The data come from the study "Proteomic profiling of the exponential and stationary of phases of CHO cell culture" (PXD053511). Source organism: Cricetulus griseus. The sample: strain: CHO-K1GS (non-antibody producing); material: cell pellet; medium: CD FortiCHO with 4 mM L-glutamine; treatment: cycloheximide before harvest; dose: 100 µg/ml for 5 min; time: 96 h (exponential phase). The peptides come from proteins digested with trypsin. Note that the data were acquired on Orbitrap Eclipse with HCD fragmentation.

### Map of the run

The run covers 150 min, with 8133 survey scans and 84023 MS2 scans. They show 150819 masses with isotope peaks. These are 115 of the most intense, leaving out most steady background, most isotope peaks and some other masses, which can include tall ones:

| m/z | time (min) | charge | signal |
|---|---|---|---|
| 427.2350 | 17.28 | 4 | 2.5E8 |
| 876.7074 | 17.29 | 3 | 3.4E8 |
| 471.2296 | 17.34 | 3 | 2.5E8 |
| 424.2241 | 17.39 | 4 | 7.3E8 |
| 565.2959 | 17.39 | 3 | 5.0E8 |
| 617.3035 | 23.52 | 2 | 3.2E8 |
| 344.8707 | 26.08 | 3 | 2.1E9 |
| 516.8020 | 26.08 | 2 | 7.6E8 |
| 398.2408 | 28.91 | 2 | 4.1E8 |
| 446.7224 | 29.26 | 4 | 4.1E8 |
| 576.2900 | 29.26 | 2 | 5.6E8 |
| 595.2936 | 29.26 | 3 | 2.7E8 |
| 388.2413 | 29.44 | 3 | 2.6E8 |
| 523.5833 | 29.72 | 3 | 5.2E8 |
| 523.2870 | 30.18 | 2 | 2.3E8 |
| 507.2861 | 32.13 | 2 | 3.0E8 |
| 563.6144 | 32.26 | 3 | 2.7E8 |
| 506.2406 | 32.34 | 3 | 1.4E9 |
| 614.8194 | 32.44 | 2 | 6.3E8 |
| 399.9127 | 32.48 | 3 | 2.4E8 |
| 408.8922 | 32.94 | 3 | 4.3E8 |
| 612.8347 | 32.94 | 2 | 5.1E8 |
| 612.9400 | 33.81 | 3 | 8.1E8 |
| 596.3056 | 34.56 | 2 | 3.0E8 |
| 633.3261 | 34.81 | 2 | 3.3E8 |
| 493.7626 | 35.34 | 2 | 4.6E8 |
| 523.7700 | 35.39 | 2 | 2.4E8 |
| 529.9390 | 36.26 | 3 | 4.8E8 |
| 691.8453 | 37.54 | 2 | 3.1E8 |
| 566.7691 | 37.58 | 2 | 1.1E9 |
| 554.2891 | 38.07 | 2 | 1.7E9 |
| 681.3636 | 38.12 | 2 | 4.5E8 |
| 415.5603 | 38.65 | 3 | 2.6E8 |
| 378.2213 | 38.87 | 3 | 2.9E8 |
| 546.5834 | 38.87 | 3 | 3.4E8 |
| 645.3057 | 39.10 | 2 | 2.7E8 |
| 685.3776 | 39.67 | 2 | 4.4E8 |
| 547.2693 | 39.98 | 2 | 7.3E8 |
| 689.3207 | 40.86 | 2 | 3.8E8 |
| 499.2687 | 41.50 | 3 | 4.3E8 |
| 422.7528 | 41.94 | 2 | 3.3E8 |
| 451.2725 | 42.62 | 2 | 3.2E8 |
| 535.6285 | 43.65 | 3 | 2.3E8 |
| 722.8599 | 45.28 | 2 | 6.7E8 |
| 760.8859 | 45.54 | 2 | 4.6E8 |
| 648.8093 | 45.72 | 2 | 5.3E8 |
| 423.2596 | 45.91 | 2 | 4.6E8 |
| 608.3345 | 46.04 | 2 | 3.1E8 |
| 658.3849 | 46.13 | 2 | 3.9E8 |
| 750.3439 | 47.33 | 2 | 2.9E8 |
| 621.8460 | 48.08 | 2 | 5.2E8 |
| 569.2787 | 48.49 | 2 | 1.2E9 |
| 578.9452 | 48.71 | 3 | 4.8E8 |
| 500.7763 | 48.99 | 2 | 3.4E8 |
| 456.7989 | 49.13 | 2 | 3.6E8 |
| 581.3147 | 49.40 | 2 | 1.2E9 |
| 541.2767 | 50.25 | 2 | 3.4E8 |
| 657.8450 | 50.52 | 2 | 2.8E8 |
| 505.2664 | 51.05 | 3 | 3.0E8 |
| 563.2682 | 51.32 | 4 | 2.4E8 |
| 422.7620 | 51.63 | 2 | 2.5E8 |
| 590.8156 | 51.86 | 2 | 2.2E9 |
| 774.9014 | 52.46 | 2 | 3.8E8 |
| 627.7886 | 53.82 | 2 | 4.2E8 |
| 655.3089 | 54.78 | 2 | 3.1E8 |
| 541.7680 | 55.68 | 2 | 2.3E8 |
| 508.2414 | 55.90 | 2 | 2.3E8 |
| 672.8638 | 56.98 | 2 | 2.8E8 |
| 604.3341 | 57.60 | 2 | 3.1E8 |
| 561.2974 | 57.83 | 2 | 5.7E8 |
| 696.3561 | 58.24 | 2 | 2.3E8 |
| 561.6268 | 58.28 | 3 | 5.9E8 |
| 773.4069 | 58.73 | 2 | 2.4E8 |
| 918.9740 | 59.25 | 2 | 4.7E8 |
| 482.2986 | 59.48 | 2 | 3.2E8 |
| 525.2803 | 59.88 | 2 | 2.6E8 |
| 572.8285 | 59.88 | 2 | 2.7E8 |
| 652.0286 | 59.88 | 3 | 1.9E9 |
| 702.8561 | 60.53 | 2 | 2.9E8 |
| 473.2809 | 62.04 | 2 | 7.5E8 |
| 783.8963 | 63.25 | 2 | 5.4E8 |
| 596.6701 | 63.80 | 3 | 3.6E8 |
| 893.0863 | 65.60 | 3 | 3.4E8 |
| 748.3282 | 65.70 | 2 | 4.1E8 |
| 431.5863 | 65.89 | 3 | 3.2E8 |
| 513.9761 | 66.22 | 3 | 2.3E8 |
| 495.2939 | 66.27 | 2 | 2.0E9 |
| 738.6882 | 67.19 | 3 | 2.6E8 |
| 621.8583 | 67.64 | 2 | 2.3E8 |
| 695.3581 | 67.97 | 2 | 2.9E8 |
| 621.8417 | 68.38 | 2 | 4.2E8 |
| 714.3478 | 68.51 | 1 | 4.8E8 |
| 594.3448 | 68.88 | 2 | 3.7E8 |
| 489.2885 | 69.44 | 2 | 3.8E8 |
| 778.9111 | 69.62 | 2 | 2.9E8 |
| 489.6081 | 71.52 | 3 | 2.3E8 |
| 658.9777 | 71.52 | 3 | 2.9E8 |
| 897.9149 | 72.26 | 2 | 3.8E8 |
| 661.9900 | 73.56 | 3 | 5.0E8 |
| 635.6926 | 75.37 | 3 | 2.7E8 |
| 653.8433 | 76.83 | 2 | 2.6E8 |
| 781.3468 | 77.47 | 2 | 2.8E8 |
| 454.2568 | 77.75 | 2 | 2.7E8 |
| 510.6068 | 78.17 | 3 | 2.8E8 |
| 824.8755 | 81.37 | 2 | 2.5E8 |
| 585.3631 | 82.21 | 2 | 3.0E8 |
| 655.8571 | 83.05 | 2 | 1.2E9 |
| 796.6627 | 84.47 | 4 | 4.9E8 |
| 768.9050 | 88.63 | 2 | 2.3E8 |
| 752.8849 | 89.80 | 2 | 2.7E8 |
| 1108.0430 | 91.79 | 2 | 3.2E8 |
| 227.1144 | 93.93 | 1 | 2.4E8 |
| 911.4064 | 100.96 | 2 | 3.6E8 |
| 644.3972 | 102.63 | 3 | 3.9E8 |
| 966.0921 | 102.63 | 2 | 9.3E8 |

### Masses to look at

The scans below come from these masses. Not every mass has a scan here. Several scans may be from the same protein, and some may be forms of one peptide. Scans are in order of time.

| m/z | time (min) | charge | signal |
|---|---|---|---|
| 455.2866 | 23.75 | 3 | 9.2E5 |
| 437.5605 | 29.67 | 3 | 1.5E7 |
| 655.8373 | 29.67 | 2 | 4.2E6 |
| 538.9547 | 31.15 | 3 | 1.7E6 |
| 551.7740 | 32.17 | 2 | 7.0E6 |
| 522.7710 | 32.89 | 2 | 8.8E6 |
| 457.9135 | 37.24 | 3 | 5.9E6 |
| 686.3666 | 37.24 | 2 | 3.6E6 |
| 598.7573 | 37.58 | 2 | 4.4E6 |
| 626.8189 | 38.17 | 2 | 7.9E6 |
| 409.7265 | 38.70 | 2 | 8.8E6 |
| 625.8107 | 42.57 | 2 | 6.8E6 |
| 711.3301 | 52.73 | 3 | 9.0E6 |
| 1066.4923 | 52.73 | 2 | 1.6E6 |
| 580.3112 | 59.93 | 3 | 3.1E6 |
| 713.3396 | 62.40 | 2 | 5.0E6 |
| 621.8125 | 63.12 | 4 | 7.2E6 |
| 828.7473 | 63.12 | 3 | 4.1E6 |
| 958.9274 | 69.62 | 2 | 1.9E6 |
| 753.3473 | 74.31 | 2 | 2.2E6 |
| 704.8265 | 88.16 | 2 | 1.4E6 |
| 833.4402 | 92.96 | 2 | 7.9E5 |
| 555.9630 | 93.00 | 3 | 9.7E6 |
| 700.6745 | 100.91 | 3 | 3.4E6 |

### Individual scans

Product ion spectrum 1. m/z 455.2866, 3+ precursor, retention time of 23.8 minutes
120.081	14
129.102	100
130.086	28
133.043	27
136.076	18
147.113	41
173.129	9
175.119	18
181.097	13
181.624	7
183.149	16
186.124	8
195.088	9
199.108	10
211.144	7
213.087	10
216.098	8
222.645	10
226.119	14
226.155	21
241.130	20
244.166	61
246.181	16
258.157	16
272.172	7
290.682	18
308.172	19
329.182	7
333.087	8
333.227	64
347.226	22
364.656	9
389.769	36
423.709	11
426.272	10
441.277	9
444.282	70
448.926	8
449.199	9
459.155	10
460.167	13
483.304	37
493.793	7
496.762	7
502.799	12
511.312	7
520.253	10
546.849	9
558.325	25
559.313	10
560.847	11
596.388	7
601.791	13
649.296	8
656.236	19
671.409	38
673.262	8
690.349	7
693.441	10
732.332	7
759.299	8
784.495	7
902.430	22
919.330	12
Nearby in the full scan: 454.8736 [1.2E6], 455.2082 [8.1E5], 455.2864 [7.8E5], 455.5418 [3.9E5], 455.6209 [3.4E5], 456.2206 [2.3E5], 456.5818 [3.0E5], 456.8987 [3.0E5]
Putative peptide: TRPKPIITNVPK (99%)
From: Chromosome transmission fidelity protein 8 homolog (Chtf8, G3HKU5)
Assigned peaks:
147.113 y(1)
244.166 y(2)
558.325 y(5)
671.409 y(6)
784.495 y(7)
441.277 y(8)^2
258.157 b(2)
483.304 b(4)
290.682 b(5)^2
693.441 b(6)
347.226 b(6)^2
511.312 b(9)^2
560.847 b(10)^2
129.102 y(1)-18
130.086 y(1)-17
226.155 y(2)-18
241.130 b(2)-17
502.799 b(9)-17^2
329.182 internal-ITN
Probable co-eluting peptide: C(cam)GDKPDMDPTVK (3+), giving y(2) 246.181, b(3) 333.087, y(4) 444.282, y(5) 559.313, b(6) 673.262, y(6) 690.349, y(8) 902.430, b(8) 919.330

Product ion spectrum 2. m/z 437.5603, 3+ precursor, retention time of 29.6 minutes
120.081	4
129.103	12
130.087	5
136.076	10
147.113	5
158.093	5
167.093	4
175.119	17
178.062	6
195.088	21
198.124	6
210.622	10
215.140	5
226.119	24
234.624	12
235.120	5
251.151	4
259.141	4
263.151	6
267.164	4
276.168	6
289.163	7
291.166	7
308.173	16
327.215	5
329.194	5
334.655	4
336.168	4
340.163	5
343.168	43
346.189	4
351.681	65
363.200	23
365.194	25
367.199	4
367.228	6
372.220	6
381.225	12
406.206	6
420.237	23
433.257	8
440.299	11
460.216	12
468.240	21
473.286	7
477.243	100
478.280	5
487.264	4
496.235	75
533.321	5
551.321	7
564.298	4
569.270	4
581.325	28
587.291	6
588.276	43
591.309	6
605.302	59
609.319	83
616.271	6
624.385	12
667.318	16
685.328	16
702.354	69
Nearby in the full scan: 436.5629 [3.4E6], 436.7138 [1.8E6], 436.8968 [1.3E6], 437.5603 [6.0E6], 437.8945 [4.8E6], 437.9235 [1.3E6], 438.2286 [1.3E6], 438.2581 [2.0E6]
Putative peptide: GHLGMLPQNSTR (99%)
From: Peptidyl-tRNA hydrolase 2, mitochondrial (Ptrh2, A0A9J7GBP1)
Assigned peaks:
175.119 y(1)
276.168 y(2)
363.200 y(3)
477.243 y(4)
605.302 y(5)
702.354 y(6)
351.681 y(6)^2
195.088 b(2)
308.173 b(3)
365.194 b(4)
496.235 b(5)
609.319 b(6)
158.093 y(1)-17
259.141 y(2)-17
460.216 y(4)-17
587.291 y(5)-18
588.276 y(5)-17
685.328 y(6)-17
343.168 y(6)-17^2
591.309 b(6)-18
167.093 a(2)
468.240 a(5)
581.325 a(6)
198.124 internal-PQ-28
226.119 internal-PQ
251.151 internal-HL
340.163 internal-PQN
Probable co-eluting peptide: RAVIPSHLAYGK (3+), giving y(1) 147.113, b(3) 327.215, y(3) 367.199, b(4) 440.299, y(5) 551.321, b(6) 624.385

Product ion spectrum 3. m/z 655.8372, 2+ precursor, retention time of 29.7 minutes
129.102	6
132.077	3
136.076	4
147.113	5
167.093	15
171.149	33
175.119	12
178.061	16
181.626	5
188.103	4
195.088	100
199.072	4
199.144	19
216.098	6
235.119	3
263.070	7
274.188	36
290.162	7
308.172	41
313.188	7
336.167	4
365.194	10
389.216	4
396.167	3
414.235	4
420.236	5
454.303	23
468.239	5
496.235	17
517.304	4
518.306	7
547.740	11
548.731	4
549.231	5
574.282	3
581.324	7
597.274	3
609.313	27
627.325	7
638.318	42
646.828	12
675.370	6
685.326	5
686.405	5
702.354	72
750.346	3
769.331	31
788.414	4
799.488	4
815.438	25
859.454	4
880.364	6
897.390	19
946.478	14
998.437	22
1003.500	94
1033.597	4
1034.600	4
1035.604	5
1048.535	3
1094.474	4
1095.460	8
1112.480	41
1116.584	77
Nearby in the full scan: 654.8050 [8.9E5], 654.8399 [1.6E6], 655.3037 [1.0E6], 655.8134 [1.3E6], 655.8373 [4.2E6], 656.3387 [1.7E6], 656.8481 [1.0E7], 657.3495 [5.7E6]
The same neutral mass as scan 2, at another charge and at about the same time. The peaks in common include that scan's b(2), b(3), b(4), b(5), b(6), y(1) and y(6).
Putative peptide: GHLGMLPQNSTR (99%)
From: Peptidyl-tRNA hydrolase 2, mitochondrial (Ptrh2, A0A9J7GBP1)
Assigned peaks:
175.119 y(1)
702.354 y(6)
815.438 y(7)
946.478 y(8)
1003.500 y(9)
1116.584 y(10)
627.325 y(11)^2
195.088 b(2)
308.172 b(3)
365.194 b(4)
496.235 b(5)
609.313 b(6)
685.326 y(6)-17
290.162 b(3)-18
167.093 a(2)
468.239 a(5)
581.324 a(6)
646.828 prec-18^2

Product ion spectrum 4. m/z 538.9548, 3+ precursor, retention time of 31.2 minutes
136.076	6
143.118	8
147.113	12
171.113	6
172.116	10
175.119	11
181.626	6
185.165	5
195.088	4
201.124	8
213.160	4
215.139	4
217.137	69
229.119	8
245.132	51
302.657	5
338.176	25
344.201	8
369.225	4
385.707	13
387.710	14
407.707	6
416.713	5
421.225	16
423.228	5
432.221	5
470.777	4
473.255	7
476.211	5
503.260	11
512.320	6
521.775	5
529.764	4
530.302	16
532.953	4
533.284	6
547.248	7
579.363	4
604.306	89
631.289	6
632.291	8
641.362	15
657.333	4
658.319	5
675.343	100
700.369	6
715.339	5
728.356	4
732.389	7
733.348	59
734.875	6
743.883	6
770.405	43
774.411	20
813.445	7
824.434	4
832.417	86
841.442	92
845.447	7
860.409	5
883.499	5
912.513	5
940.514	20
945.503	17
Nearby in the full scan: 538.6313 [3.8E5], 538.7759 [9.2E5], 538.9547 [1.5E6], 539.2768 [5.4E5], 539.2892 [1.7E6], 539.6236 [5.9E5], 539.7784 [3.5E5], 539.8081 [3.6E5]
Putative peptide: IRELEEAVAGERDK (99%)
From: Lamin-B2 (Lmnb2, A0A9J7G319)
Assigned peaks:
147.113 y(1)
604.306 y(5)
302.657 y(5)^2
675.343 y(6)
338.176 y(6)^2
774.411 y(7)
387.710 y(7)^2
845.447 y(8)
423.228 y(8)^2
512.320 b(4)
641.362 b(5)
770.405 b(6)
385.707 b(6)^2
841.442 b(7)
421.225 b(7)^2
940.514 b(8)
734.875 b(13)^2
657.333 y(6)-18
658.319 y(6)-17
813.445 a(7)
912.513 a(8)
532.953 prec-18^3
533.284 prec-17^3
143.118 internal-AV-28
171.113 internal-AV
Probable co-eluting peptide: MLVETAQER (2+), giving y(1) 175.119, b(2) 245.132, b(3) 344.201, y(3) 432.221, y(4) 503.260, y(6) 733.348, y(7) 832.417, y(8) 945.503

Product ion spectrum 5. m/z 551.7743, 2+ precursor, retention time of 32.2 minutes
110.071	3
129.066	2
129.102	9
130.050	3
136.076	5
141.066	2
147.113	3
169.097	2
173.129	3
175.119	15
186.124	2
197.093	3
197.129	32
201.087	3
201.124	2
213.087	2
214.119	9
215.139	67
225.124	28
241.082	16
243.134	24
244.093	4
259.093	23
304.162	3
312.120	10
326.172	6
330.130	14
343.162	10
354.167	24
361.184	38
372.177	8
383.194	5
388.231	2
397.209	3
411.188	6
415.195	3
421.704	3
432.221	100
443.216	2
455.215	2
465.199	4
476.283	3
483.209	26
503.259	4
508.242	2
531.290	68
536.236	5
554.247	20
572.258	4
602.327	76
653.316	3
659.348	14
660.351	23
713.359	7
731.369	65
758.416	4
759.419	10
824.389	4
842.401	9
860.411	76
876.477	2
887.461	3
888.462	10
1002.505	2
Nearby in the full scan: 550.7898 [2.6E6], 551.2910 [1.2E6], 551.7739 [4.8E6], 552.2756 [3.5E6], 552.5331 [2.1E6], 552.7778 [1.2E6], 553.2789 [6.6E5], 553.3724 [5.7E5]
Putative peptide: ELEEAVAGER (99%)
From: Lamin-B2 (Lmnb2, A0A9J7G319)
Assigned peaks:
175.119 y(1)
304.162 y(2)
361.184 y(3)
432.221 y(4)
531.290 y(5)
602.327 y(6)
731.369 y(7)
860.411 y(8)
243.134 b(2)
372.177 b(3)
572.258 b(5)
415.195 y(4)-17
713.359 y(7)-18
842.401 y(8)-18
421.704 y(8)-18^2
225.124 b(2)-18
354.167 b(3)-18
483.209 b(4)-18
554.247 b(5)-18
653.316 b(6)-18
215.139 a(2)
129.066 internal-AG
201.087 internal-EA
241.082 internal-EE-18
259.093 internal-EE
312.120 internal-EEA-18
330.130 internal-EEA
443.216 internal-LEEA
Probable co-eluting peptide: VNEVGVDVNR (2+), giving b(2) 214.119, b(3) 343.162, y(3) 388.231, y(4) 503.259, y(6) 659.348, y(7) 758.416, y(8) 887.461

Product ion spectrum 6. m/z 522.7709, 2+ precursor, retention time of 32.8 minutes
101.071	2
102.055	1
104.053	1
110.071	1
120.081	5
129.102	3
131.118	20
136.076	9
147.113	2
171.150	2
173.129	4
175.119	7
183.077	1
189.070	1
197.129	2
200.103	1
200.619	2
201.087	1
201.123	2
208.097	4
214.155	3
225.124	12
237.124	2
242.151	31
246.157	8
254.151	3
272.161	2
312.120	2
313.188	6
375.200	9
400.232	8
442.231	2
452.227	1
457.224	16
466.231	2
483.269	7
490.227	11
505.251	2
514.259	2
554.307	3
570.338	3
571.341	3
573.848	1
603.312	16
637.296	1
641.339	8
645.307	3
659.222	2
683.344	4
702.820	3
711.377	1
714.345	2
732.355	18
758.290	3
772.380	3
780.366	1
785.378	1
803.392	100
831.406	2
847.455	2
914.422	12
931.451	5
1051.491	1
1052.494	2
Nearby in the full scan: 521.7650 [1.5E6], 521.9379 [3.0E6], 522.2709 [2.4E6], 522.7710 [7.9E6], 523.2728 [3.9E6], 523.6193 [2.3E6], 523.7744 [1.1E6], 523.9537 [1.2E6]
Putative peptide: LQAELDEAR (99%)
From: Lamin-B2 (Lmnb2, A0A9J7G319)
Assigned peaks:
175.119 y(1)
246.157 y(2)
375.200 y(3)
490.227 y(4)
603.312 y(5)
732.355 y(6)
803.392 y(7)
931.451 y(8)
466.231 y(8)^2
242.151 b(2)
313.188 b(3)
442.231 b(4)
714.345 y(6)-18
785.378 y(7)-18
914.422 y(8)-17
457.224 y(8)-18^2
225.124 b(2)-17
214.155 a(2)
514.259 prec-17^2
183.077 internal-AE-18
200.103 internal-QA
201.087 internal-AE
101.071 imm Q
102.055 imm E

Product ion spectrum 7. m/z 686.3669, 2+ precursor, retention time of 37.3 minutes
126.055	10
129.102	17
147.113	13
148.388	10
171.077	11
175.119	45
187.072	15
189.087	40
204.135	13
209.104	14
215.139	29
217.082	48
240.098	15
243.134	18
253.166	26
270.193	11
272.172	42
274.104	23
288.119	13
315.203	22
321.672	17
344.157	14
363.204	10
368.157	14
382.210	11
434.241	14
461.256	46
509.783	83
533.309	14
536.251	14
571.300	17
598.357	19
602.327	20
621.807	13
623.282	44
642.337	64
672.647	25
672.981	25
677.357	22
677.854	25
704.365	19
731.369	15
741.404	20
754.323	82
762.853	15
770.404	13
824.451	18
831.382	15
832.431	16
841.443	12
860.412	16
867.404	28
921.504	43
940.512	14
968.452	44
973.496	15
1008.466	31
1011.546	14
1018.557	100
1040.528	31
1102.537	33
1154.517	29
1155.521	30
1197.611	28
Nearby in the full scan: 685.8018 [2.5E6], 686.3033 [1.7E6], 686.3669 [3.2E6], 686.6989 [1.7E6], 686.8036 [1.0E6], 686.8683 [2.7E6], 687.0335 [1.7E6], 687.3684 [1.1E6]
Compared with scan 4, the neutral mass is about 243.12 Da lighter. Shared peaks include that scan's b(6), b(7) and b(8). Moved by the same mass: scan 4's y(8) to 602.327 (y(6) here).
Putative peptide: IRELEEAVAGER (99%)
From: Lamin-B2 (Lmnb2, A0A9J7G319)
Assigned peaks:
175.119 y(1)
602.327 y(6)
731.369 y(7)
860.412 y(8)
973.496 y(9)
1102.537 y(10)
270.193 b(2)
770.404 b(6)
841.443 b(7)
940.512 b(8)
1011.546 b(9)
1197.611 b(11)
344.157 y(3)-17
253.166 b(2)-17
382.210 b(3)-17
677.357 prec-18^2
677.854 prec-17^2

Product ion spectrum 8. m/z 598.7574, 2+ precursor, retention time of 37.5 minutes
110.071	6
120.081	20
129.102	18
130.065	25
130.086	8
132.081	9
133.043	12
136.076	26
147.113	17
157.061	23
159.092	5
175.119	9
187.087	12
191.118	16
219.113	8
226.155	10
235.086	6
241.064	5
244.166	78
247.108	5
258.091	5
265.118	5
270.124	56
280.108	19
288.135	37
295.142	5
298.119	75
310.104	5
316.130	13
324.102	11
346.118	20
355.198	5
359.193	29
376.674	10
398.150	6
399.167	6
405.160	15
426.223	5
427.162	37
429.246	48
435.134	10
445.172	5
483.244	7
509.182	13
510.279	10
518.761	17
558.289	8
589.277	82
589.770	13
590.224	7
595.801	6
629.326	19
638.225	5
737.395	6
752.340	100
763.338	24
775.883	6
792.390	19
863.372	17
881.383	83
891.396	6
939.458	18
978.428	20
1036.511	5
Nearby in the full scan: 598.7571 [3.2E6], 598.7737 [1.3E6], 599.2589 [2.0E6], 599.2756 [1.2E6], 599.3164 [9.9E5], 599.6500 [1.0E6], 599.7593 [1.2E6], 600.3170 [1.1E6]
Putative peptide: EWEYC(cam)GQPK (99%)
From: Peptidyl-tRNA hydrolase 2, mitochondrial (Ptrh2, A0A9J7GBP1)
Assigned peaks:
147.113 y(1)
244.166 y(2)
429.246 y(4)
589.277 y(5)
295.142 y(5)^2
752.340 y(6)
376.674 y(6)^2
881.383 y(7)
316.130 b(2)
445.172 b(3)
129.102 y(1)-18
130.086 y(1)-17
226.155 y(2)-18
355.198 y(3)-17
863.372 y(7)-18
298.119 b(2)-18
427.162 b(3)-18
590.224 b(4)-18
288.135 a(2)
324.102 internal-YC(cam)
346.118 internal-C(cam)GQ
509.182 internal-YC(cam)GQ
133.043 imm C(cam)
136.076 imm Y
159.092 imm W
Probable co-eluting peptide: C(cam)PFYAAQPDK (2+), giving b(2) 258.091, y(3) 359.193, b(3) 405.160, y(5) 558.289, y(6) 629.326, y(7) 792.390, y(8) 939.458, y(9) 1036.511

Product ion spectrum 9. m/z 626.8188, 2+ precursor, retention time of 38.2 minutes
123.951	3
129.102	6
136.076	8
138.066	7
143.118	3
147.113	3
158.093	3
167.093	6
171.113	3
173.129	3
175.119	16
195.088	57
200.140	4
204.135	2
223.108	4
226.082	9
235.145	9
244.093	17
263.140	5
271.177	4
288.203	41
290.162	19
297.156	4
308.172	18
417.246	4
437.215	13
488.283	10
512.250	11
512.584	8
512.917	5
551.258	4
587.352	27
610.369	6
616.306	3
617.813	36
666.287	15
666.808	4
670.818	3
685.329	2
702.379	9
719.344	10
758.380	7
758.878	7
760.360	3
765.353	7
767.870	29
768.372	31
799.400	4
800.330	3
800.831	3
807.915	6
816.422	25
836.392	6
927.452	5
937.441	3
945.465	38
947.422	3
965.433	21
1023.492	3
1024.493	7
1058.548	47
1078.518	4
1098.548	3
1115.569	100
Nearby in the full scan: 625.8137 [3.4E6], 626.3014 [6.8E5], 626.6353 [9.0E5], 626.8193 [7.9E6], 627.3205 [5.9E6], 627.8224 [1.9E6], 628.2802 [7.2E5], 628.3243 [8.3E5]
Putative peptide: HGLENDVAELR (99%)
From: Lamin-B2 (Lmnb2, A0A9J7G319)
Assigned peaks:
175.119 y(1)
288.203 y(2)
417.246 y(3)
488.283 y(4)
587.352 y(5)
702.379 y(6)
816.422 y(7)
945.465 y(8)
1058.548 y(9)
1115.569 y(10)
195.088 b(2)
308.172 b(3)
437.215 b(4)
551.258 b(5)
666.287 b(6)
765.353 b(7)
836.392 b(8)
965.433 b(9)
1078.518 b(10)
158.093 y(1)-17
271.177 y(2)-17
799.400 y(7)-17
927.452 y(8)-18
1098.548 y(10)-17
290.162 b(3)-18
947.422 b(9)-18
167.093 a(2)
937.441 a(9)
617.813 prec-18^2
143.118 internal-GL-28
171.113 internal-GL
226.082 internal-EN-18
244.093 internal-EN

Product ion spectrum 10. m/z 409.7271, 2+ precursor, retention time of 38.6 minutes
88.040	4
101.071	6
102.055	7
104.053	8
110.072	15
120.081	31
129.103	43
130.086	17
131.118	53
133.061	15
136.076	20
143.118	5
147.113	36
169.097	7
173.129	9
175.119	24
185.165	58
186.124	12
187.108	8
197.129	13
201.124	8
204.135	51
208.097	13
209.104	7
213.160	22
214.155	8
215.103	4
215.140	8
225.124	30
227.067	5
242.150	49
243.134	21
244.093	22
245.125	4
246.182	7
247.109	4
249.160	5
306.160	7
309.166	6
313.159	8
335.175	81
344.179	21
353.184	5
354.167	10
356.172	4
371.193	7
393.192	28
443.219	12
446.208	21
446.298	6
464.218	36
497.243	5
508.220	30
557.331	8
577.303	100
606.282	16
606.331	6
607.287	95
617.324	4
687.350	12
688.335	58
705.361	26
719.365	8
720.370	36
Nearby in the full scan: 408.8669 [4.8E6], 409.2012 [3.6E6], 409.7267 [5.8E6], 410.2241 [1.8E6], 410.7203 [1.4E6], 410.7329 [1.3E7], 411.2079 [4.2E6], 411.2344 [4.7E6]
Putative peptide: LQIEMGK (99%)
From: Lamin-B2 (Lmnb2, A0A9J7G319)
Assigned peaks:
147.113 y(1)
204.135 y(2)
335.175 y(3)
464.218 y(4)
577.303 y(5)
705.361 y(6)
353.184 y(6)^2
242.150 b(2)
129.103 y(1)-18
130.086 y(1)-17
186.124 y(2)-18
187.108 y(2)-17
446.208 y(4)-18
687.350 y(6)-18
688.335 y(6)-17
344.179 y(6)-18^2
225.124 b(2)-17
214.155 a(2)
215.140 internal-IE-28
243.134 internal-IE
371.193 internal-QIE
101.071 imm Q
102.055 imm E
104.053 imm M
Probable co-eluting peptide: VLVDMSR (2+), giving y(1) 175.119, b(2) 213.160, y(3) 393.192, y(4) 508.220, y(5) 607.287, y(6) 720.370

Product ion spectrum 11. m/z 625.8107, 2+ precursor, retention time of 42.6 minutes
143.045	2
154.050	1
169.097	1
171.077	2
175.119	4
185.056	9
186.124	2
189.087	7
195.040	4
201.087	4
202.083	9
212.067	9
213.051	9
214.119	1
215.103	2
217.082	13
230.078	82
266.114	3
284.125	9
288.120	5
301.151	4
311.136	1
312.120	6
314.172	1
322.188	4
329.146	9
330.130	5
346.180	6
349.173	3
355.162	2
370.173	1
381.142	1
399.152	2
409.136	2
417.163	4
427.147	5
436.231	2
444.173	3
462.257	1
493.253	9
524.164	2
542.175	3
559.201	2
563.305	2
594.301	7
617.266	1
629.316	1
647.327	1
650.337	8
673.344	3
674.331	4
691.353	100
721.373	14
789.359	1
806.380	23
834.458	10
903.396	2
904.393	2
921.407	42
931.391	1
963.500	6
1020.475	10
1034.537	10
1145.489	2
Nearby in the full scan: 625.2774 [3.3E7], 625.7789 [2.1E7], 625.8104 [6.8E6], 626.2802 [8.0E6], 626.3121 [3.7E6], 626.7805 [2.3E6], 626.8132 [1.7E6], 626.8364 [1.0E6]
Putative peptide: SEAELASTLSDK (99%)
From: Lamin-B2 (Lmnb2, A0A9J7G319)
Assigned peaks:
349.173 y(3)
462.257 y(4)
563.305 y(5)
650.337 y(6)
721.373 y(7)
834.458 y(8)
963.500 y(9)
1034.537 y(10)
217.082 b(2)
288.120 b(3)
417.163 b(4)
789.359 b(8)
399.152 b(4)-18
189.087 a(2)
Probable co-eluting peptide: DNVDDPTGNFR (2+), giving y(1) 175.119, b(2) 230.078, y(2) 322.188, b(3) 329.146, y(3) 436.231, b(4) 444.173, y(4) 493.253, b(5) 559.201, y(5) 594.301, y(6) 691.353, y(7) 806.380, y(8) 921.407, y(9) 1020.475

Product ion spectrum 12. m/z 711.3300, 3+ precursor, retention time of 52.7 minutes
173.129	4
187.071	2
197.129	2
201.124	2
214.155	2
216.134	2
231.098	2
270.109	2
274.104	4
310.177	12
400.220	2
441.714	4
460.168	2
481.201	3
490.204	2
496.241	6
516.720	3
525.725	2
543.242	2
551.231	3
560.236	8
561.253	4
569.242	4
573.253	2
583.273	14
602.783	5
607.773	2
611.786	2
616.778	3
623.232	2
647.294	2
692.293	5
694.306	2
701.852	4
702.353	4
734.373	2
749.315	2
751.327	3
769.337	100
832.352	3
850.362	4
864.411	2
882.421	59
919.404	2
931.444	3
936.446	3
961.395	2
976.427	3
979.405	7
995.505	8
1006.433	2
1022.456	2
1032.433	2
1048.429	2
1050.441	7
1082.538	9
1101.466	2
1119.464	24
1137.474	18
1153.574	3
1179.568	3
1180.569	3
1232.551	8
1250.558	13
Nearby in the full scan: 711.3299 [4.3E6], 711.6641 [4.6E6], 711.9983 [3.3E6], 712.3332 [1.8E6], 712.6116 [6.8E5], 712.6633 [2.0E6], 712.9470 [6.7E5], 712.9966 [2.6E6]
Putative peptide: SKDTEMGTEASILGESGEYK (99%)
From: Peptidyl-tRNA hydrolase 2, mitochondrial (Ptrh2, A0A9J7GBP1)
Assigned peaks:
310.177 y(2)
496.241 y(4)
583.273 y(5)
769.337 y(7)
882.421 y(8)
441.714 y(8)^2
995.505 y(9)
1082.538 y(10)
1153.574 y(11)
216.134 b(2)
561.253 b(5)
692.293 b(6)
749.315 b(7)
850.362 b(8)
979.405 b(9)
490.204 b(9)^2
1050.441 b(10)
525.725 b(10)^2
1137.474 b(11)
569.242 b(11)^2
1250.558 b(12)
694.306 y(6)-18
751.327 y(7)-18
864.411 y(8)-18
543.242 b(5)-18
832.352 b(8)-18
961.395 b(9)-18
481.201 b(9)-18^2
1032.433 b(10)-18
516.720 b(10)-18^2
1119.464 b(11)-18
560.236 b(11)-18^2
1232.551 b(12)-18
616.778 b(12)-18^2
173.129 internal-SI-28
187.071 internal-GE
201.124 internal-SI
231.098 internal-TE
274.104 internal-GES

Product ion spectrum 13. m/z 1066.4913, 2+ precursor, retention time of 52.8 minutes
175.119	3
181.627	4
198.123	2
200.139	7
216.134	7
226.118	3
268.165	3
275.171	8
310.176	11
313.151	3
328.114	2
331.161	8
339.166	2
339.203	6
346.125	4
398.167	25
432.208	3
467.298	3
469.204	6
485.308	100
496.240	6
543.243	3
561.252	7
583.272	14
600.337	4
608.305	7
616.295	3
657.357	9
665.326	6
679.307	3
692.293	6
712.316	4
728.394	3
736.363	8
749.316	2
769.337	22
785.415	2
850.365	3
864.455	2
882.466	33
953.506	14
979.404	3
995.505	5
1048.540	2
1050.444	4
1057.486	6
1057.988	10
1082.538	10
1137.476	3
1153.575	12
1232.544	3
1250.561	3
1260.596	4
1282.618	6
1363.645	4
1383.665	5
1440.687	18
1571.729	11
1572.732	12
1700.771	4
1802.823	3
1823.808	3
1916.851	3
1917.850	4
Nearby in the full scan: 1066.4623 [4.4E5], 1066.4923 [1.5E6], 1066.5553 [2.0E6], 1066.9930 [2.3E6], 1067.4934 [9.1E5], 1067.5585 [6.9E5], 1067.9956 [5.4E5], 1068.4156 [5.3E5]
The same neutral mass as scan 12, at another charge and at about the same time. Recurring here: that scan's b(12), y(2), y(4), y(5), y(7), y(9), y(10) and y(11).
Putative peptide: SKDTEMGTEASILGESGEYK (99%)
From: Peptidyl-tRNA hydrolase 2, mitochondrial (Ptrh2, A0A9J7GBP1)
Assigned peaks:
310.176 y(2)
496.240 y(4)
583.272 y(5)
712.316 y(6)
769.337 y(7)
995.505 y(9)
1082.538 y(10)
1153.575 y(11)
1282.618 y(12)
1383.665 y(13)
1440.687 y(14)
1571.729 y(15)
1700.771 y(16)
1916.851 y(18)
216.134 b(2)
331.161 b(3)
432.208 b(4)
561.252 b(5)
692.293 b(6)
749.316 b(7)
850.365 b(8)
979.404 b(9)
1050.444 b(10)
1137.476 b(11)
1250.561 b(12)
1363.645 b(13)
198.123 b(2)-18
313.151 b(3)-18
543.243 b(5)-18
1232.544 b(12)-18
1057.486 prec-18^2
328.114 internal-DTE-18
346.125 internal-DTE
1057.988 prec-18^2 iso1
1572.732 y(15) iso1
1917.850 y(18) iso1

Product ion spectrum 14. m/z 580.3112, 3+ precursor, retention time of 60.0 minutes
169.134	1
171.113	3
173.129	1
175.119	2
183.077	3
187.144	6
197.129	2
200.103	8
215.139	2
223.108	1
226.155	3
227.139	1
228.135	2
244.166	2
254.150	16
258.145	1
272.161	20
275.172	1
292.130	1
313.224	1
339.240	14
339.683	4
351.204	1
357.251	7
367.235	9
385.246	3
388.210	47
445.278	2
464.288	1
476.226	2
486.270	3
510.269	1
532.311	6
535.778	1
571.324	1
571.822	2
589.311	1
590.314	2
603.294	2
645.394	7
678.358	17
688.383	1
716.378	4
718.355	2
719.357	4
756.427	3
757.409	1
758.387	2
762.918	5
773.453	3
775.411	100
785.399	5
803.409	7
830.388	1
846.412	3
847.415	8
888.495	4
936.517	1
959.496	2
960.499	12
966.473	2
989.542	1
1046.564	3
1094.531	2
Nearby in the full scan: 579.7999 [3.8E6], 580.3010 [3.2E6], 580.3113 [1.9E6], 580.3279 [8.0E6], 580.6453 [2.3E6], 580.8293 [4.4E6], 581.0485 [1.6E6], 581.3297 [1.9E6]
Putative peptide: MRVESLSYQLSGLQK (90%)
From: Lamin-B2 (Lmnb2, A0A9J7G319)
Assigned peaks:
275.172 y(2)
445.278 y(4)
532.311 y(5)
645.394 y(6)
773.453 y(7)
936.517 y(8)
603.294 b(5)
716.378 b(6)
803.409 b(7)
966.473 b(8)
1094.531 b(9)
258.145 y(2)-17
756.427 y(7)-17
785.399 b(7)-18
688.383 a(6)
775.411 a(7)
Probable co-eluting peptide: AQIQELWDR (2+), giving y(1) 175.119, b(2) 200.103, y(3) 476.226, y(4) 589.311, y(5) 718.355, y(6) 846.412, y(7) 959.496

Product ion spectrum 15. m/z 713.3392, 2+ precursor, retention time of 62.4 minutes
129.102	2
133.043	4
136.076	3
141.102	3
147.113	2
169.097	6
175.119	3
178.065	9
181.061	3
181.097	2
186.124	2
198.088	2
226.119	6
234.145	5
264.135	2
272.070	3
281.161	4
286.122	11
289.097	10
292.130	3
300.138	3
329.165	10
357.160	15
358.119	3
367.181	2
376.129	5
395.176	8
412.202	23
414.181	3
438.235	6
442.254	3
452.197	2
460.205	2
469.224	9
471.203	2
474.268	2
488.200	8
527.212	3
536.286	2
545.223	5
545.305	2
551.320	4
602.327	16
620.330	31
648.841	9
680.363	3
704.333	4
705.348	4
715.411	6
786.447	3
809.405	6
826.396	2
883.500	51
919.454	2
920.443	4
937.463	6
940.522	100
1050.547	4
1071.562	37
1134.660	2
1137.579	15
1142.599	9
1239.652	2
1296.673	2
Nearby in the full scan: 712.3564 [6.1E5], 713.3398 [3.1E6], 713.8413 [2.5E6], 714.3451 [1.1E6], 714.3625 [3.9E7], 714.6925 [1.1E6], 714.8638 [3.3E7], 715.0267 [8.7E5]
Putative peptide: C(cam)QSLQEELGFSK (99%)
From: Lamin-B2 (Lmnb2, A0A9J7G319)
Assigned peaks:
147.113 y(1)
234.145 y(2)
438.235 y(4)
551.320 y(5)
680.363 y(6)
809.405 y(7)
937.463 y(8)
1050.547 y(9)
1137.579 y(10)
289.097 b(2)
376.129 b(3)
129.102 y(1)-18
919.454 y(8)-18
920.443 y(8)-17
272.070 b(2)-17
358.119 b(3)-18
471.203 b(4)-18
133.043 a(1)
704.333 prec-18^2

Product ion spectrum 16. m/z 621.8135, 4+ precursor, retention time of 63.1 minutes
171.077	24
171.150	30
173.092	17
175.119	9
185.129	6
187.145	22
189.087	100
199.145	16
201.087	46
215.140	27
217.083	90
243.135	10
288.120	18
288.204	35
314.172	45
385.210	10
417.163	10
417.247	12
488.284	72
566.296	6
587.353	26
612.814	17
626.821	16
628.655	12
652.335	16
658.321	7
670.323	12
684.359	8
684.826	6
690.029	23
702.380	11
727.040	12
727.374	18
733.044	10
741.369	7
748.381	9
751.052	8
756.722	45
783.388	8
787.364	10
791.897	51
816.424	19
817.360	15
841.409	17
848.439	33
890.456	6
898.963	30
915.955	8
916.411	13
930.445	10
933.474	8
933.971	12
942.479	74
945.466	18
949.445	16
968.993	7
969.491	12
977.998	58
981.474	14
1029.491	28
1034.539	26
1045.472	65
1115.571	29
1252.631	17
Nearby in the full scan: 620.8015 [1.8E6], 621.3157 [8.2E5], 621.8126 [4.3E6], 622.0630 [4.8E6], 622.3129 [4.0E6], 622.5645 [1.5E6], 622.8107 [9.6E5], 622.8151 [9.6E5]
Against scan 9, the neutral mass is about 1231.60 Da heavier. Shared peaks include scan 9's y(2), y(3), y(4), y(5), y(6), y(7), y(8) and y(10).
Putative peptide: SEAELASTLSDKHGLENDVAELR (99%)
From: Lamin-B2 (Lmnb2, A0A9J7G319)
Assigned peaks:
175.119 y(1)
288.204 y(2)
417.247 y(3)
488.284 y(4)
587.353 y(5)
702.380 y(6)
816.424 y(7)
945.466 y(8)
1115.571 y(10)
1252.631 y(11)
626.821 y(11)^2
748.381 y(13)^2
791.897 y(14)^2
848.439 y(15)^2
898.963 y(16)^2
942.479 y(17)^2
628.655 y(17)^3
977.998 y(18)^2
652.335 y(18)^3
1034.539 y(19)^2
690.029 y(19)^3
733.044 y(20)^3
756.722 y(21)^3
217.083 b(2)
288.120 b(3)
417.163 b(4)
949.445 b(18)^2
783.388 y(14)-17^2
890.456 y(16)-17^2
933.474 y(17)-18^2
933.971 y(17)-17^2
968.993 y(18)-18^2
969.491 y(18)-17^2
189.087 a(2)
173.092 internal-EA-28
185.129 internal-LA
187.145 internal-TL-28
201.087 internal-EA
215.140 internal-TL
243.135 internal-EL
314.172 internal-AEL
385.210 internal-AELA

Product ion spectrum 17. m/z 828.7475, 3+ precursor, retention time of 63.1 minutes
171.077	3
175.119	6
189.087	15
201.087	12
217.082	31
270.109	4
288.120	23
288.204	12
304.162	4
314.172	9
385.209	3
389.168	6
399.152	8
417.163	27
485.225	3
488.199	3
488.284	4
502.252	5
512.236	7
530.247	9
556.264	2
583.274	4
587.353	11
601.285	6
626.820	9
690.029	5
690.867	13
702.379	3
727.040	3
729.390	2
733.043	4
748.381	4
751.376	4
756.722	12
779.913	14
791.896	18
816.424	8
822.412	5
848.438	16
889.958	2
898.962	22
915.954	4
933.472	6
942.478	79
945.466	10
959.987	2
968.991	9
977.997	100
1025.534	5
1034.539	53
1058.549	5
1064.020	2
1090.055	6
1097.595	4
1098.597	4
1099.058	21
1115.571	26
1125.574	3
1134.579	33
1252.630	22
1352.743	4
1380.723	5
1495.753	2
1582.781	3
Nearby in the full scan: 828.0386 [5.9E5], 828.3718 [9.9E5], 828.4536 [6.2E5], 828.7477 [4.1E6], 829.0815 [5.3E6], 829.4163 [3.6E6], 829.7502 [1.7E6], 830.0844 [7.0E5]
The same neutral mass as scan 16, at another charge and at about the same time. The peaks in common include that scan's y(14)^2, y(15)^2, y(16)^2, y(17)^2, y(18)^2, y(19)^2, y(20)^3 and y(21)^3.
Putative peptide: SEAELASTLSDKHGLENDVAELR (99%)
From: Lamin-B2 (Lmnb2, A0A9J7G319)
Assigned peaks:
175.119 y(1)
288.204 y(2)
488.284 y(4)
587.353 y(5)
702.379 y(6)
816.424 y(7)
945.466 y(8)
1058.549 y(9)
1115.571 y(10)
1252.630 y(11)
626.820 y(11)^2
1380.723 y(12)
690.867 y(12)^2
1495.753 y(13)
748.381 y(13)^2
1582.781 y(14)
791.896 y(14)^2
848.438 y(15)^2
898.962 y(16)^2
942.478 y(17)^2
977.997 y(18)^2
1034.539 y(19)^2
1099.058 y(20)^2
733.043 y(20)^3
1134.579 y(21)^2
756.722 y(21)^3
217.082 b(2)
288.120 b(3)
417.163 b(4)
530.247 b(5)
601.285 b(6)
889.958 y(16)-18^2
933.472 y(17)-18^2
968.991 y(18)-18^2
1025.534 y(19)-18^2
1090.055 y(20)-18^2
1125.574 y(21)-18^2
270.109 b(3)-18
399.152 b(4)-18
512.236 b(5)-18
583.274 b(6)-18
189.087 a(2)
389.168 a(4)
502.252 a(5)
201.087 internal-EA
314.172 internal-AEL
385.209 internal-AELA

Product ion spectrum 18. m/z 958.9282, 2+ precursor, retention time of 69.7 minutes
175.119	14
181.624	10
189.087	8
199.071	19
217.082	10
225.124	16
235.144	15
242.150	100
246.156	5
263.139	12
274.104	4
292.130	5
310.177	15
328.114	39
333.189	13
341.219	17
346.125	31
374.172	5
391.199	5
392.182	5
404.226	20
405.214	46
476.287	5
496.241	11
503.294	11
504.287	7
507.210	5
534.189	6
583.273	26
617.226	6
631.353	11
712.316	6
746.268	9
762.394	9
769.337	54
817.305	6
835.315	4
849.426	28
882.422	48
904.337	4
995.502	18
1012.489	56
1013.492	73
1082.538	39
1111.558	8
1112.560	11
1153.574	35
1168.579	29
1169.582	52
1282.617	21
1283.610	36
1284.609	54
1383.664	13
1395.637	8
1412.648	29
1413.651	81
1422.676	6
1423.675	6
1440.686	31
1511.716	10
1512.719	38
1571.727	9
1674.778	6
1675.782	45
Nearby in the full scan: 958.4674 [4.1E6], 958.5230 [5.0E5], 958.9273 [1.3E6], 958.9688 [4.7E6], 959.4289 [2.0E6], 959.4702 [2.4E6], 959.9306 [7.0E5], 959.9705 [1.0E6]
Against scan 13, this peptide measures about 215.13 Da lighter. The peaks in common include scan 13's y(7), y(9), y(10), y(11), y(12), y(13), y(14) and y(15). Moved by the same mass: that scan's b(4) to 217.082 (b(2) here), b(5) to 346.125 (b(3) here), b(7) to 534.189 (b(5) here), b(10) to 835.315 (b(8) here).
Putative peptide: DTEMGTEASILGESGEYK (99%)
From: Peptidyl-tRNA hydrolase 2, mitochondrial (Ptrh2, A0A9J7GBP1)
Assigned peaks:
310.177 y(2)
496.241 y(4)
583.273 y(5)
712.316 y(6)
769.337 y(7)
882.422 y(8)
995.502 y(9)
1082.538 y(10)
1153.574 y(11)
1282.617 y(12)
1383.664 y(13)
1440.686 y(14)
1571.727 y(15)
217.082 b(2)
346.125 b(3)
534.189 b(5)
835.315 b(8)
1422.676 y(14)-18
199.071 b(2)-18
328.114 b(3)-18
617.226 b(6)-18
746.268 b(7)-18
817.305 b(8)-18
904.337 b(9)-18
189.087 a(2)
274.104 internal-GES
1423.675 y(14)-18 iso1
Probable co-eluting peptide: LQYVEDGVYSMQVASAR (2+), giving y(1) 175.119, b(2) 242.150, y(2) 246.156, y(3) 333.189, y(4) 404.226, b(3) 405.214, y(5) 503.294, y(6) 631.353, y(7) 762.394, y(8) 849.426, y(9) 1012.489, y(10) 1111.558, y(11) 1168.579, y(12) 1283.610, y(13) 1412.648, y(14) 1511.716, y(15) 1674.778

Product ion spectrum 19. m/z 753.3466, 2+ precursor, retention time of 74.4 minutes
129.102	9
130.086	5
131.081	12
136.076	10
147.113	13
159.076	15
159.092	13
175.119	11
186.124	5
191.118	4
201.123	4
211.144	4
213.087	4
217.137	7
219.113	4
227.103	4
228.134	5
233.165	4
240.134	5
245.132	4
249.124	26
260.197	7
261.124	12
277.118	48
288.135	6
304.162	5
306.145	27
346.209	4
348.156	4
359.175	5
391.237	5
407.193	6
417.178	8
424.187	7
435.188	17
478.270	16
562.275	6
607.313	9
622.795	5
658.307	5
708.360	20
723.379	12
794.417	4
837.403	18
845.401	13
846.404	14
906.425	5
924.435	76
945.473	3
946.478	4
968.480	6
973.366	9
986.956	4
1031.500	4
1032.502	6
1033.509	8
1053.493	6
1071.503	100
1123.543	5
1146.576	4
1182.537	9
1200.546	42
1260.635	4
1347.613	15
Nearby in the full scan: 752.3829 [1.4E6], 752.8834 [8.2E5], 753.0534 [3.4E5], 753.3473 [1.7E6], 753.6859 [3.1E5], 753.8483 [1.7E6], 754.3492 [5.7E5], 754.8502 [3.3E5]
Putative peptide: SAFEFSETESMLK (99%)
From: Leukotriene A(4) hydrolase (Lta4h, A0A3L7IHY9)
Assigned peaks:
147.113 y(1)
260.197 y(2)
391.237 y(3)
478.270 y(4)
607.313 y(5)
708.360 y(6)
837.403 y(7)
924.435 y(8)
1071.503 y(9)
1200.546 y(10)
1347.613 y(11)
159.076 b(2)
306.145 b(3)
435.188 b(4)
129.102 y(1)-18
130.086 y(1)-17
906.425 y(8)-18
1053.493 y(9)-18
1182.537 y(10)-18
288.135 b(3)-18
417.178 b(4)-18
131.081 a(2)
407.193 a(4)
191.118 internal-AF-28
217.137 internal-ML-28
219.113 internal-AF
245.132 internal-ML
249.124 internal-FE-28
277.118 internal-FE
348.156 internal-AFE
424.187 internal-FEF

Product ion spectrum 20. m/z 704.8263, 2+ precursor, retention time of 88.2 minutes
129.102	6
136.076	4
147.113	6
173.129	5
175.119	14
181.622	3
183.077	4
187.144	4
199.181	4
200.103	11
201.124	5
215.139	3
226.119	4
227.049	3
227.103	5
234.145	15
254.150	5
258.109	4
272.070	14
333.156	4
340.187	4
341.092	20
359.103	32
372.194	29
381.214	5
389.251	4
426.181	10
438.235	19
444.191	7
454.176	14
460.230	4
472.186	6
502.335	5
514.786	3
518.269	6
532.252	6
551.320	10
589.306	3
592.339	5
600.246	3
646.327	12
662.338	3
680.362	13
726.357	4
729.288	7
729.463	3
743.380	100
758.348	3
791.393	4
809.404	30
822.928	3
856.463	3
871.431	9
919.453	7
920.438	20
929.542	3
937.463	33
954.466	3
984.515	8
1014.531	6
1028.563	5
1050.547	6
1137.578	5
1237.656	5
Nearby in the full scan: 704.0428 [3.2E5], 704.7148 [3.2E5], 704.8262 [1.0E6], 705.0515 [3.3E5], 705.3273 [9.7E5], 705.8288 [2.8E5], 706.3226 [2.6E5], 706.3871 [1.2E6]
Compared with scan 15, the neutral mass is about 17.03 Da lighter. Shared peaks include scan 15's y(2), y(4), y(5), y(6), y(7), y(8), y(9) and y(10). Shifted by that mass: scan 15's b(2) to 272.070, b(3) to 359.103.
Putative peptide: C(cam)Q(-nh3)SLQEELGFSK (90%)
From: Lamin-B2 (Lmnb2, A0A9J7G319)
Assigned peaks:
147.113 y(1)
234.145 y(2)
381.214 y(3)
438.235 y(4)
551.320 y(5)
680.362 y(6)
809.404 y(7)
937.463 y(8)
1050.547 y(9)
1137.578 y(10)
272.070 b(2)
359.103 b(3)
472.186 b(4)
600.246 b(5)
729.288 b(6)
129.102 y(1)-18
791.393 y(7)-18
919.453 y(8)-18
920.438 y(8)-17
460.230 y(8)-18^2
341.092 b(3)-18
454.176 b(4)-18
444.191 a(4)
173.129 internal-SL-28
201.124 internal-SL
258.109 internal-QE

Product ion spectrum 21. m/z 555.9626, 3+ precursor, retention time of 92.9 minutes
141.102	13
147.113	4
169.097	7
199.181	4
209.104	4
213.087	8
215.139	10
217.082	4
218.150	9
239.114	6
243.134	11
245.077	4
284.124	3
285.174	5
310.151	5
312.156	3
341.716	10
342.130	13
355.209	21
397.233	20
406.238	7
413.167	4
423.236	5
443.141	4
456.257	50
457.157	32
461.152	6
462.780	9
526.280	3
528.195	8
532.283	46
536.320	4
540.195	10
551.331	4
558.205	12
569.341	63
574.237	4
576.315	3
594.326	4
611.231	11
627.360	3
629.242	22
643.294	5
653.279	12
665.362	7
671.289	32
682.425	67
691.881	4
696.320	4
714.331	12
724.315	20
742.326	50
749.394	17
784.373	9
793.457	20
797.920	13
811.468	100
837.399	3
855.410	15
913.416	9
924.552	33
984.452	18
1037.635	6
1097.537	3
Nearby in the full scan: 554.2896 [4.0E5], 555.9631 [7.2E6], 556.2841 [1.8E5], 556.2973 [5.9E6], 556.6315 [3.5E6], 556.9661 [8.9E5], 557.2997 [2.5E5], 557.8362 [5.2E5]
Putative peptide: APDEDTLIELLTHAK (99%)
From: Peptidyl-tRNA hydrolase 2, mitochondrial (Ptrh2, A0A9J7GBP1)
Assigned peaks:
147.113 y(1)
218.150 y(2)
355.209 y(3)
456.257 y(4)
569.341 y(5)
285.174 y(5)^2
682.425 y(6)
341.716 y(6)^2
811.468 y(7)
406.238 y(7)^2
924.552 y(8)
462.780 y(8)^2
1037.635 y(9)
627.360 y(11)^2
691.881 y(12)^2
749.394 y(13)^2
797.920 y(14)^2
532.283 y(14)^3
169.097 b(2)
284.124 b(3)
413.167 b(4)
528.195 b(5)
629.242 b(6)
742.326 b(7)
855.410 b(8)
984.452 b(9)
1097.537 b(10)
551.331 y(5)-18
793.457 y(7)-18
397.233 y(7)-18^2
611.231 b(6)-18
724.315 b(7)-18
837.399 b(8)-18
141.102 a(2)
714.331 a(7)
209.104 internal-HA
213.087 internal-PD
215.139 internal-TL
217.082 internal-DT
239.114 internal-TH
243.134 internal-IE
245.077 internal-DE
310.151 internal-THA
342.130 internal-PDE
423.236 internal-LTHA
457.157 internal-PDED
461.152 internal-DEDT
558.205 internal-PDEDT
671.289 internal-PDEDTL

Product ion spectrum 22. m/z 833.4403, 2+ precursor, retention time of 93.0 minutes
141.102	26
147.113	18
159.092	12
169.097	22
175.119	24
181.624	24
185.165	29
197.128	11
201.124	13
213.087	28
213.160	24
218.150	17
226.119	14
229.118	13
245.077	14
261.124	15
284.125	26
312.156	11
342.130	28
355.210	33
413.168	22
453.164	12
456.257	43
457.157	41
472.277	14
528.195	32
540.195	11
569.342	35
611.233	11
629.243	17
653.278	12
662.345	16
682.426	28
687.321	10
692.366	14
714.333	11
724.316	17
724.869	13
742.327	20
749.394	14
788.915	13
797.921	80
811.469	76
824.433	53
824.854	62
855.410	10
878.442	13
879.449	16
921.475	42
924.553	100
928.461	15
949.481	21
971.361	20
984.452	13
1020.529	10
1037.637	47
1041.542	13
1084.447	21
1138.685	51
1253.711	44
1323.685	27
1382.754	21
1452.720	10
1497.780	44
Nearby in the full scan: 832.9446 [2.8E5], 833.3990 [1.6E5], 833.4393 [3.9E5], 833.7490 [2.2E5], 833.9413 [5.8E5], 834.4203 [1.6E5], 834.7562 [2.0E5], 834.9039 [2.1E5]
Same neutral mass as scan 21, at another charge and at about the same time. Shared peaks include that scan's y(4), y(5), y(6), y(7), y(8), y(9), y(13)^2 and y(14)^2.
Putative peptide: APDEDTLIELLTHAK (99%)
From: Peptidyl-tRNA hydrolase 2, mitochondrial (Ptrh2, A0A9J7GBP1)
Assigned peaks:
147.113 y(1)
218.150 y(2)
355.210 y(3)
456.257 y(4)
569.342 y(5)
682.426 y(6)
811.469 y(7)
924.553 y(8)
1037.637 y(9)
1138.685 y(10)
1253.711 y(11)
1382.754 y(12)
1497.780 y(13)
749.394 y(13)^2
797.921 y(14)^2
169.097 b(2)
284.125 b(3)
413.168 b(4)
528.195 b(5)
629.243 b(6)
742.327 b(7)
855.410 b(8)
984.452 b(9)
724.869 b(13)^2
201.124 y(2)-17
788.915 y(14)-18^2
611.233 b(6)-18
724.316 b(7)-18
141.102 a(2)
714.333 a(7)
824.433 prec-18^2
213.087 internal-PD
245.077 internal-DE
342.130 internal-PDE
457.157 internal-PDED

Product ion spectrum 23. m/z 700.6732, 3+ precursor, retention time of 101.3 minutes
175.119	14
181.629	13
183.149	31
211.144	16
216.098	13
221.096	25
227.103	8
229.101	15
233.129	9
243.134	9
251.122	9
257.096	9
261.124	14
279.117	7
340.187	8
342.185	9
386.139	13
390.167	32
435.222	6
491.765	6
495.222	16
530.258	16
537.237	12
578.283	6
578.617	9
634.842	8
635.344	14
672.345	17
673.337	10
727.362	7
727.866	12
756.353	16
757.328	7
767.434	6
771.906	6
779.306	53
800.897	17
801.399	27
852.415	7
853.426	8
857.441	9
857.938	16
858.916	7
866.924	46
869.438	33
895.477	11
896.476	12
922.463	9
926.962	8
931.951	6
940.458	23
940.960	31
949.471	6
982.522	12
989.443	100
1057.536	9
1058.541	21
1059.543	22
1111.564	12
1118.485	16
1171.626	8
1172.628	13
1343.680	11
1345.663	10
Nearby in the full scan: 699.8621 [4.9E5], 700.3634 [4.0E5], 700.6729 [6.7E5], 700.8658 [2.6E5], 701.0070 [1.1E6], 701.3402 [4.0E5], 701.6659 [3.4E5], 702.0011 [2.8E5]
Putative peptide: MQTC(cam)NQLLELKENTSYK (35%)
From: Uncharacterized protein (I79_025987, G3IPR6), if the peptide is right
Assigned peaks:
869.438 y(7)
435.222 y(7)^2
982.522 y(8)
491.765 y(8)^2
1111.564 y(9)
852.415 b(14)^2

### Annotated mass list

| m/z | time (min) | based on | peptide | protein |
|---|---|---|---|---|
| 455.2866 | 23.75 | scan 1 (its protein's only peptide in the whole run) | TRPKPIITNVPK | Chtf8 (rests on one peptide) |
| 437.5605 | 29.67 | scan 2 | GHLGMLPQNSTR | Ptrh2 |
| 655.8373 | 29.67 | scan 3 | GHLGMLPQNSTR | Ptrh2 |
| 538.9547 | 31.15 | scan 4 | IRELEEAVAGERDK | Lmnb2 |
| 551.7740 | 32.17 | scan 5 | ELEEAVAGER | Lmnb2 |
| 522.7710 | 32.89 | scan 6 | LQAELDEAR | Lmnb2 |
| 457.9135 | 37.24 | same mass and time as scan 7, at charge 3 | IRELEEAVAGER | Lmnb2 |
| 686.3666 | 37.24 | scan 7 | IRELEEAVAGER | Lmnb2 |
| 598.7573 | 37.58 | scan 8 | EWEYC(cam)GQPK | Ptrh2 |
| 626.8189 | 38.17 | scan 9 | HGLENDVAELR | Lmnb2 |
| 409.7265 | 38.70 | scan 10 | LQIEMGK | Lmnb2 |
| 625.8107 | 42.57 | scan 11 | SEAELASTLSDK | Lmnb2 |
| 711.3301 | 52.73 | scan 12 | SKDTEMGTEASILGESGEYK | Ptrh2 |
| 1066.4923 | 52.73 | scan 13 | SKDTEMGTEASILGESGEYK | Ptrh2 |
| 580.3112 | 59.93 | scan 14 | MRVESLSYQLSGLQK | Lmnb2 |
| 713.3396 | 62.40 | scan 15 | C(cam)QSLQEELGFSK | Lmnb2 |
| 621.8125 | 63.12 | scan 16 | SEAELASTLSDKHGLENDVAELR | Lmnb2 |
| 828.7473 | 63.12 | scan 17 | SEAELASTLSDKHGLENDVAELR | Lmnb2 |
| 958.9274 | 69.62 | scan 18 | DTEMGTEASILGESGEYK | Ptrh2 |
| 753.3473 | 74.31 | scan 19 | SAFEFSETESMLK | Lta4h |
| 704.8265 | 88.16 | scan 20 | C(cam)Q(-nh3)SLQEELGFSK | Lmnb2 |
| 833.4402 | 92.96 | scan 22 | APDEDTLIELLTHAK | Ptrh2 |
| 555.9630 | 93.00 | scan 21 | APDEDTLIELLTHAK | Ptrh2 |
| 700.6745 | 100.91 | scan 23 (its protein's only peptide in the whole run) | MQTC(cam)NQLLELKENTSYK (only a guess) | Uncharacterized protein (G3IPR6), if the peptide is right (rests on one peptide) |

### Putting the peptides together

- Scans 2, 3, 8, 12, 13, 18, 21 and 22: 5 peptides of Peptidyl-tRNA hydrolase 2, mitochondrial (Ptrh2, A0A9J7GBP1). These scans cover residues 88-99, 102-121, 162-170 and 175-189 of its 234 residues.
- Scans 4, 5, 6, 7, 9, 10, 11, 14, 15, 16, 17 and 20: 10 peptides of Lamin-B2 (Lmnb2, A0A9J7G319). These scans cover residues 152-167, 194-216, 247-258, 347-361 and 370-383 of its 659 residues.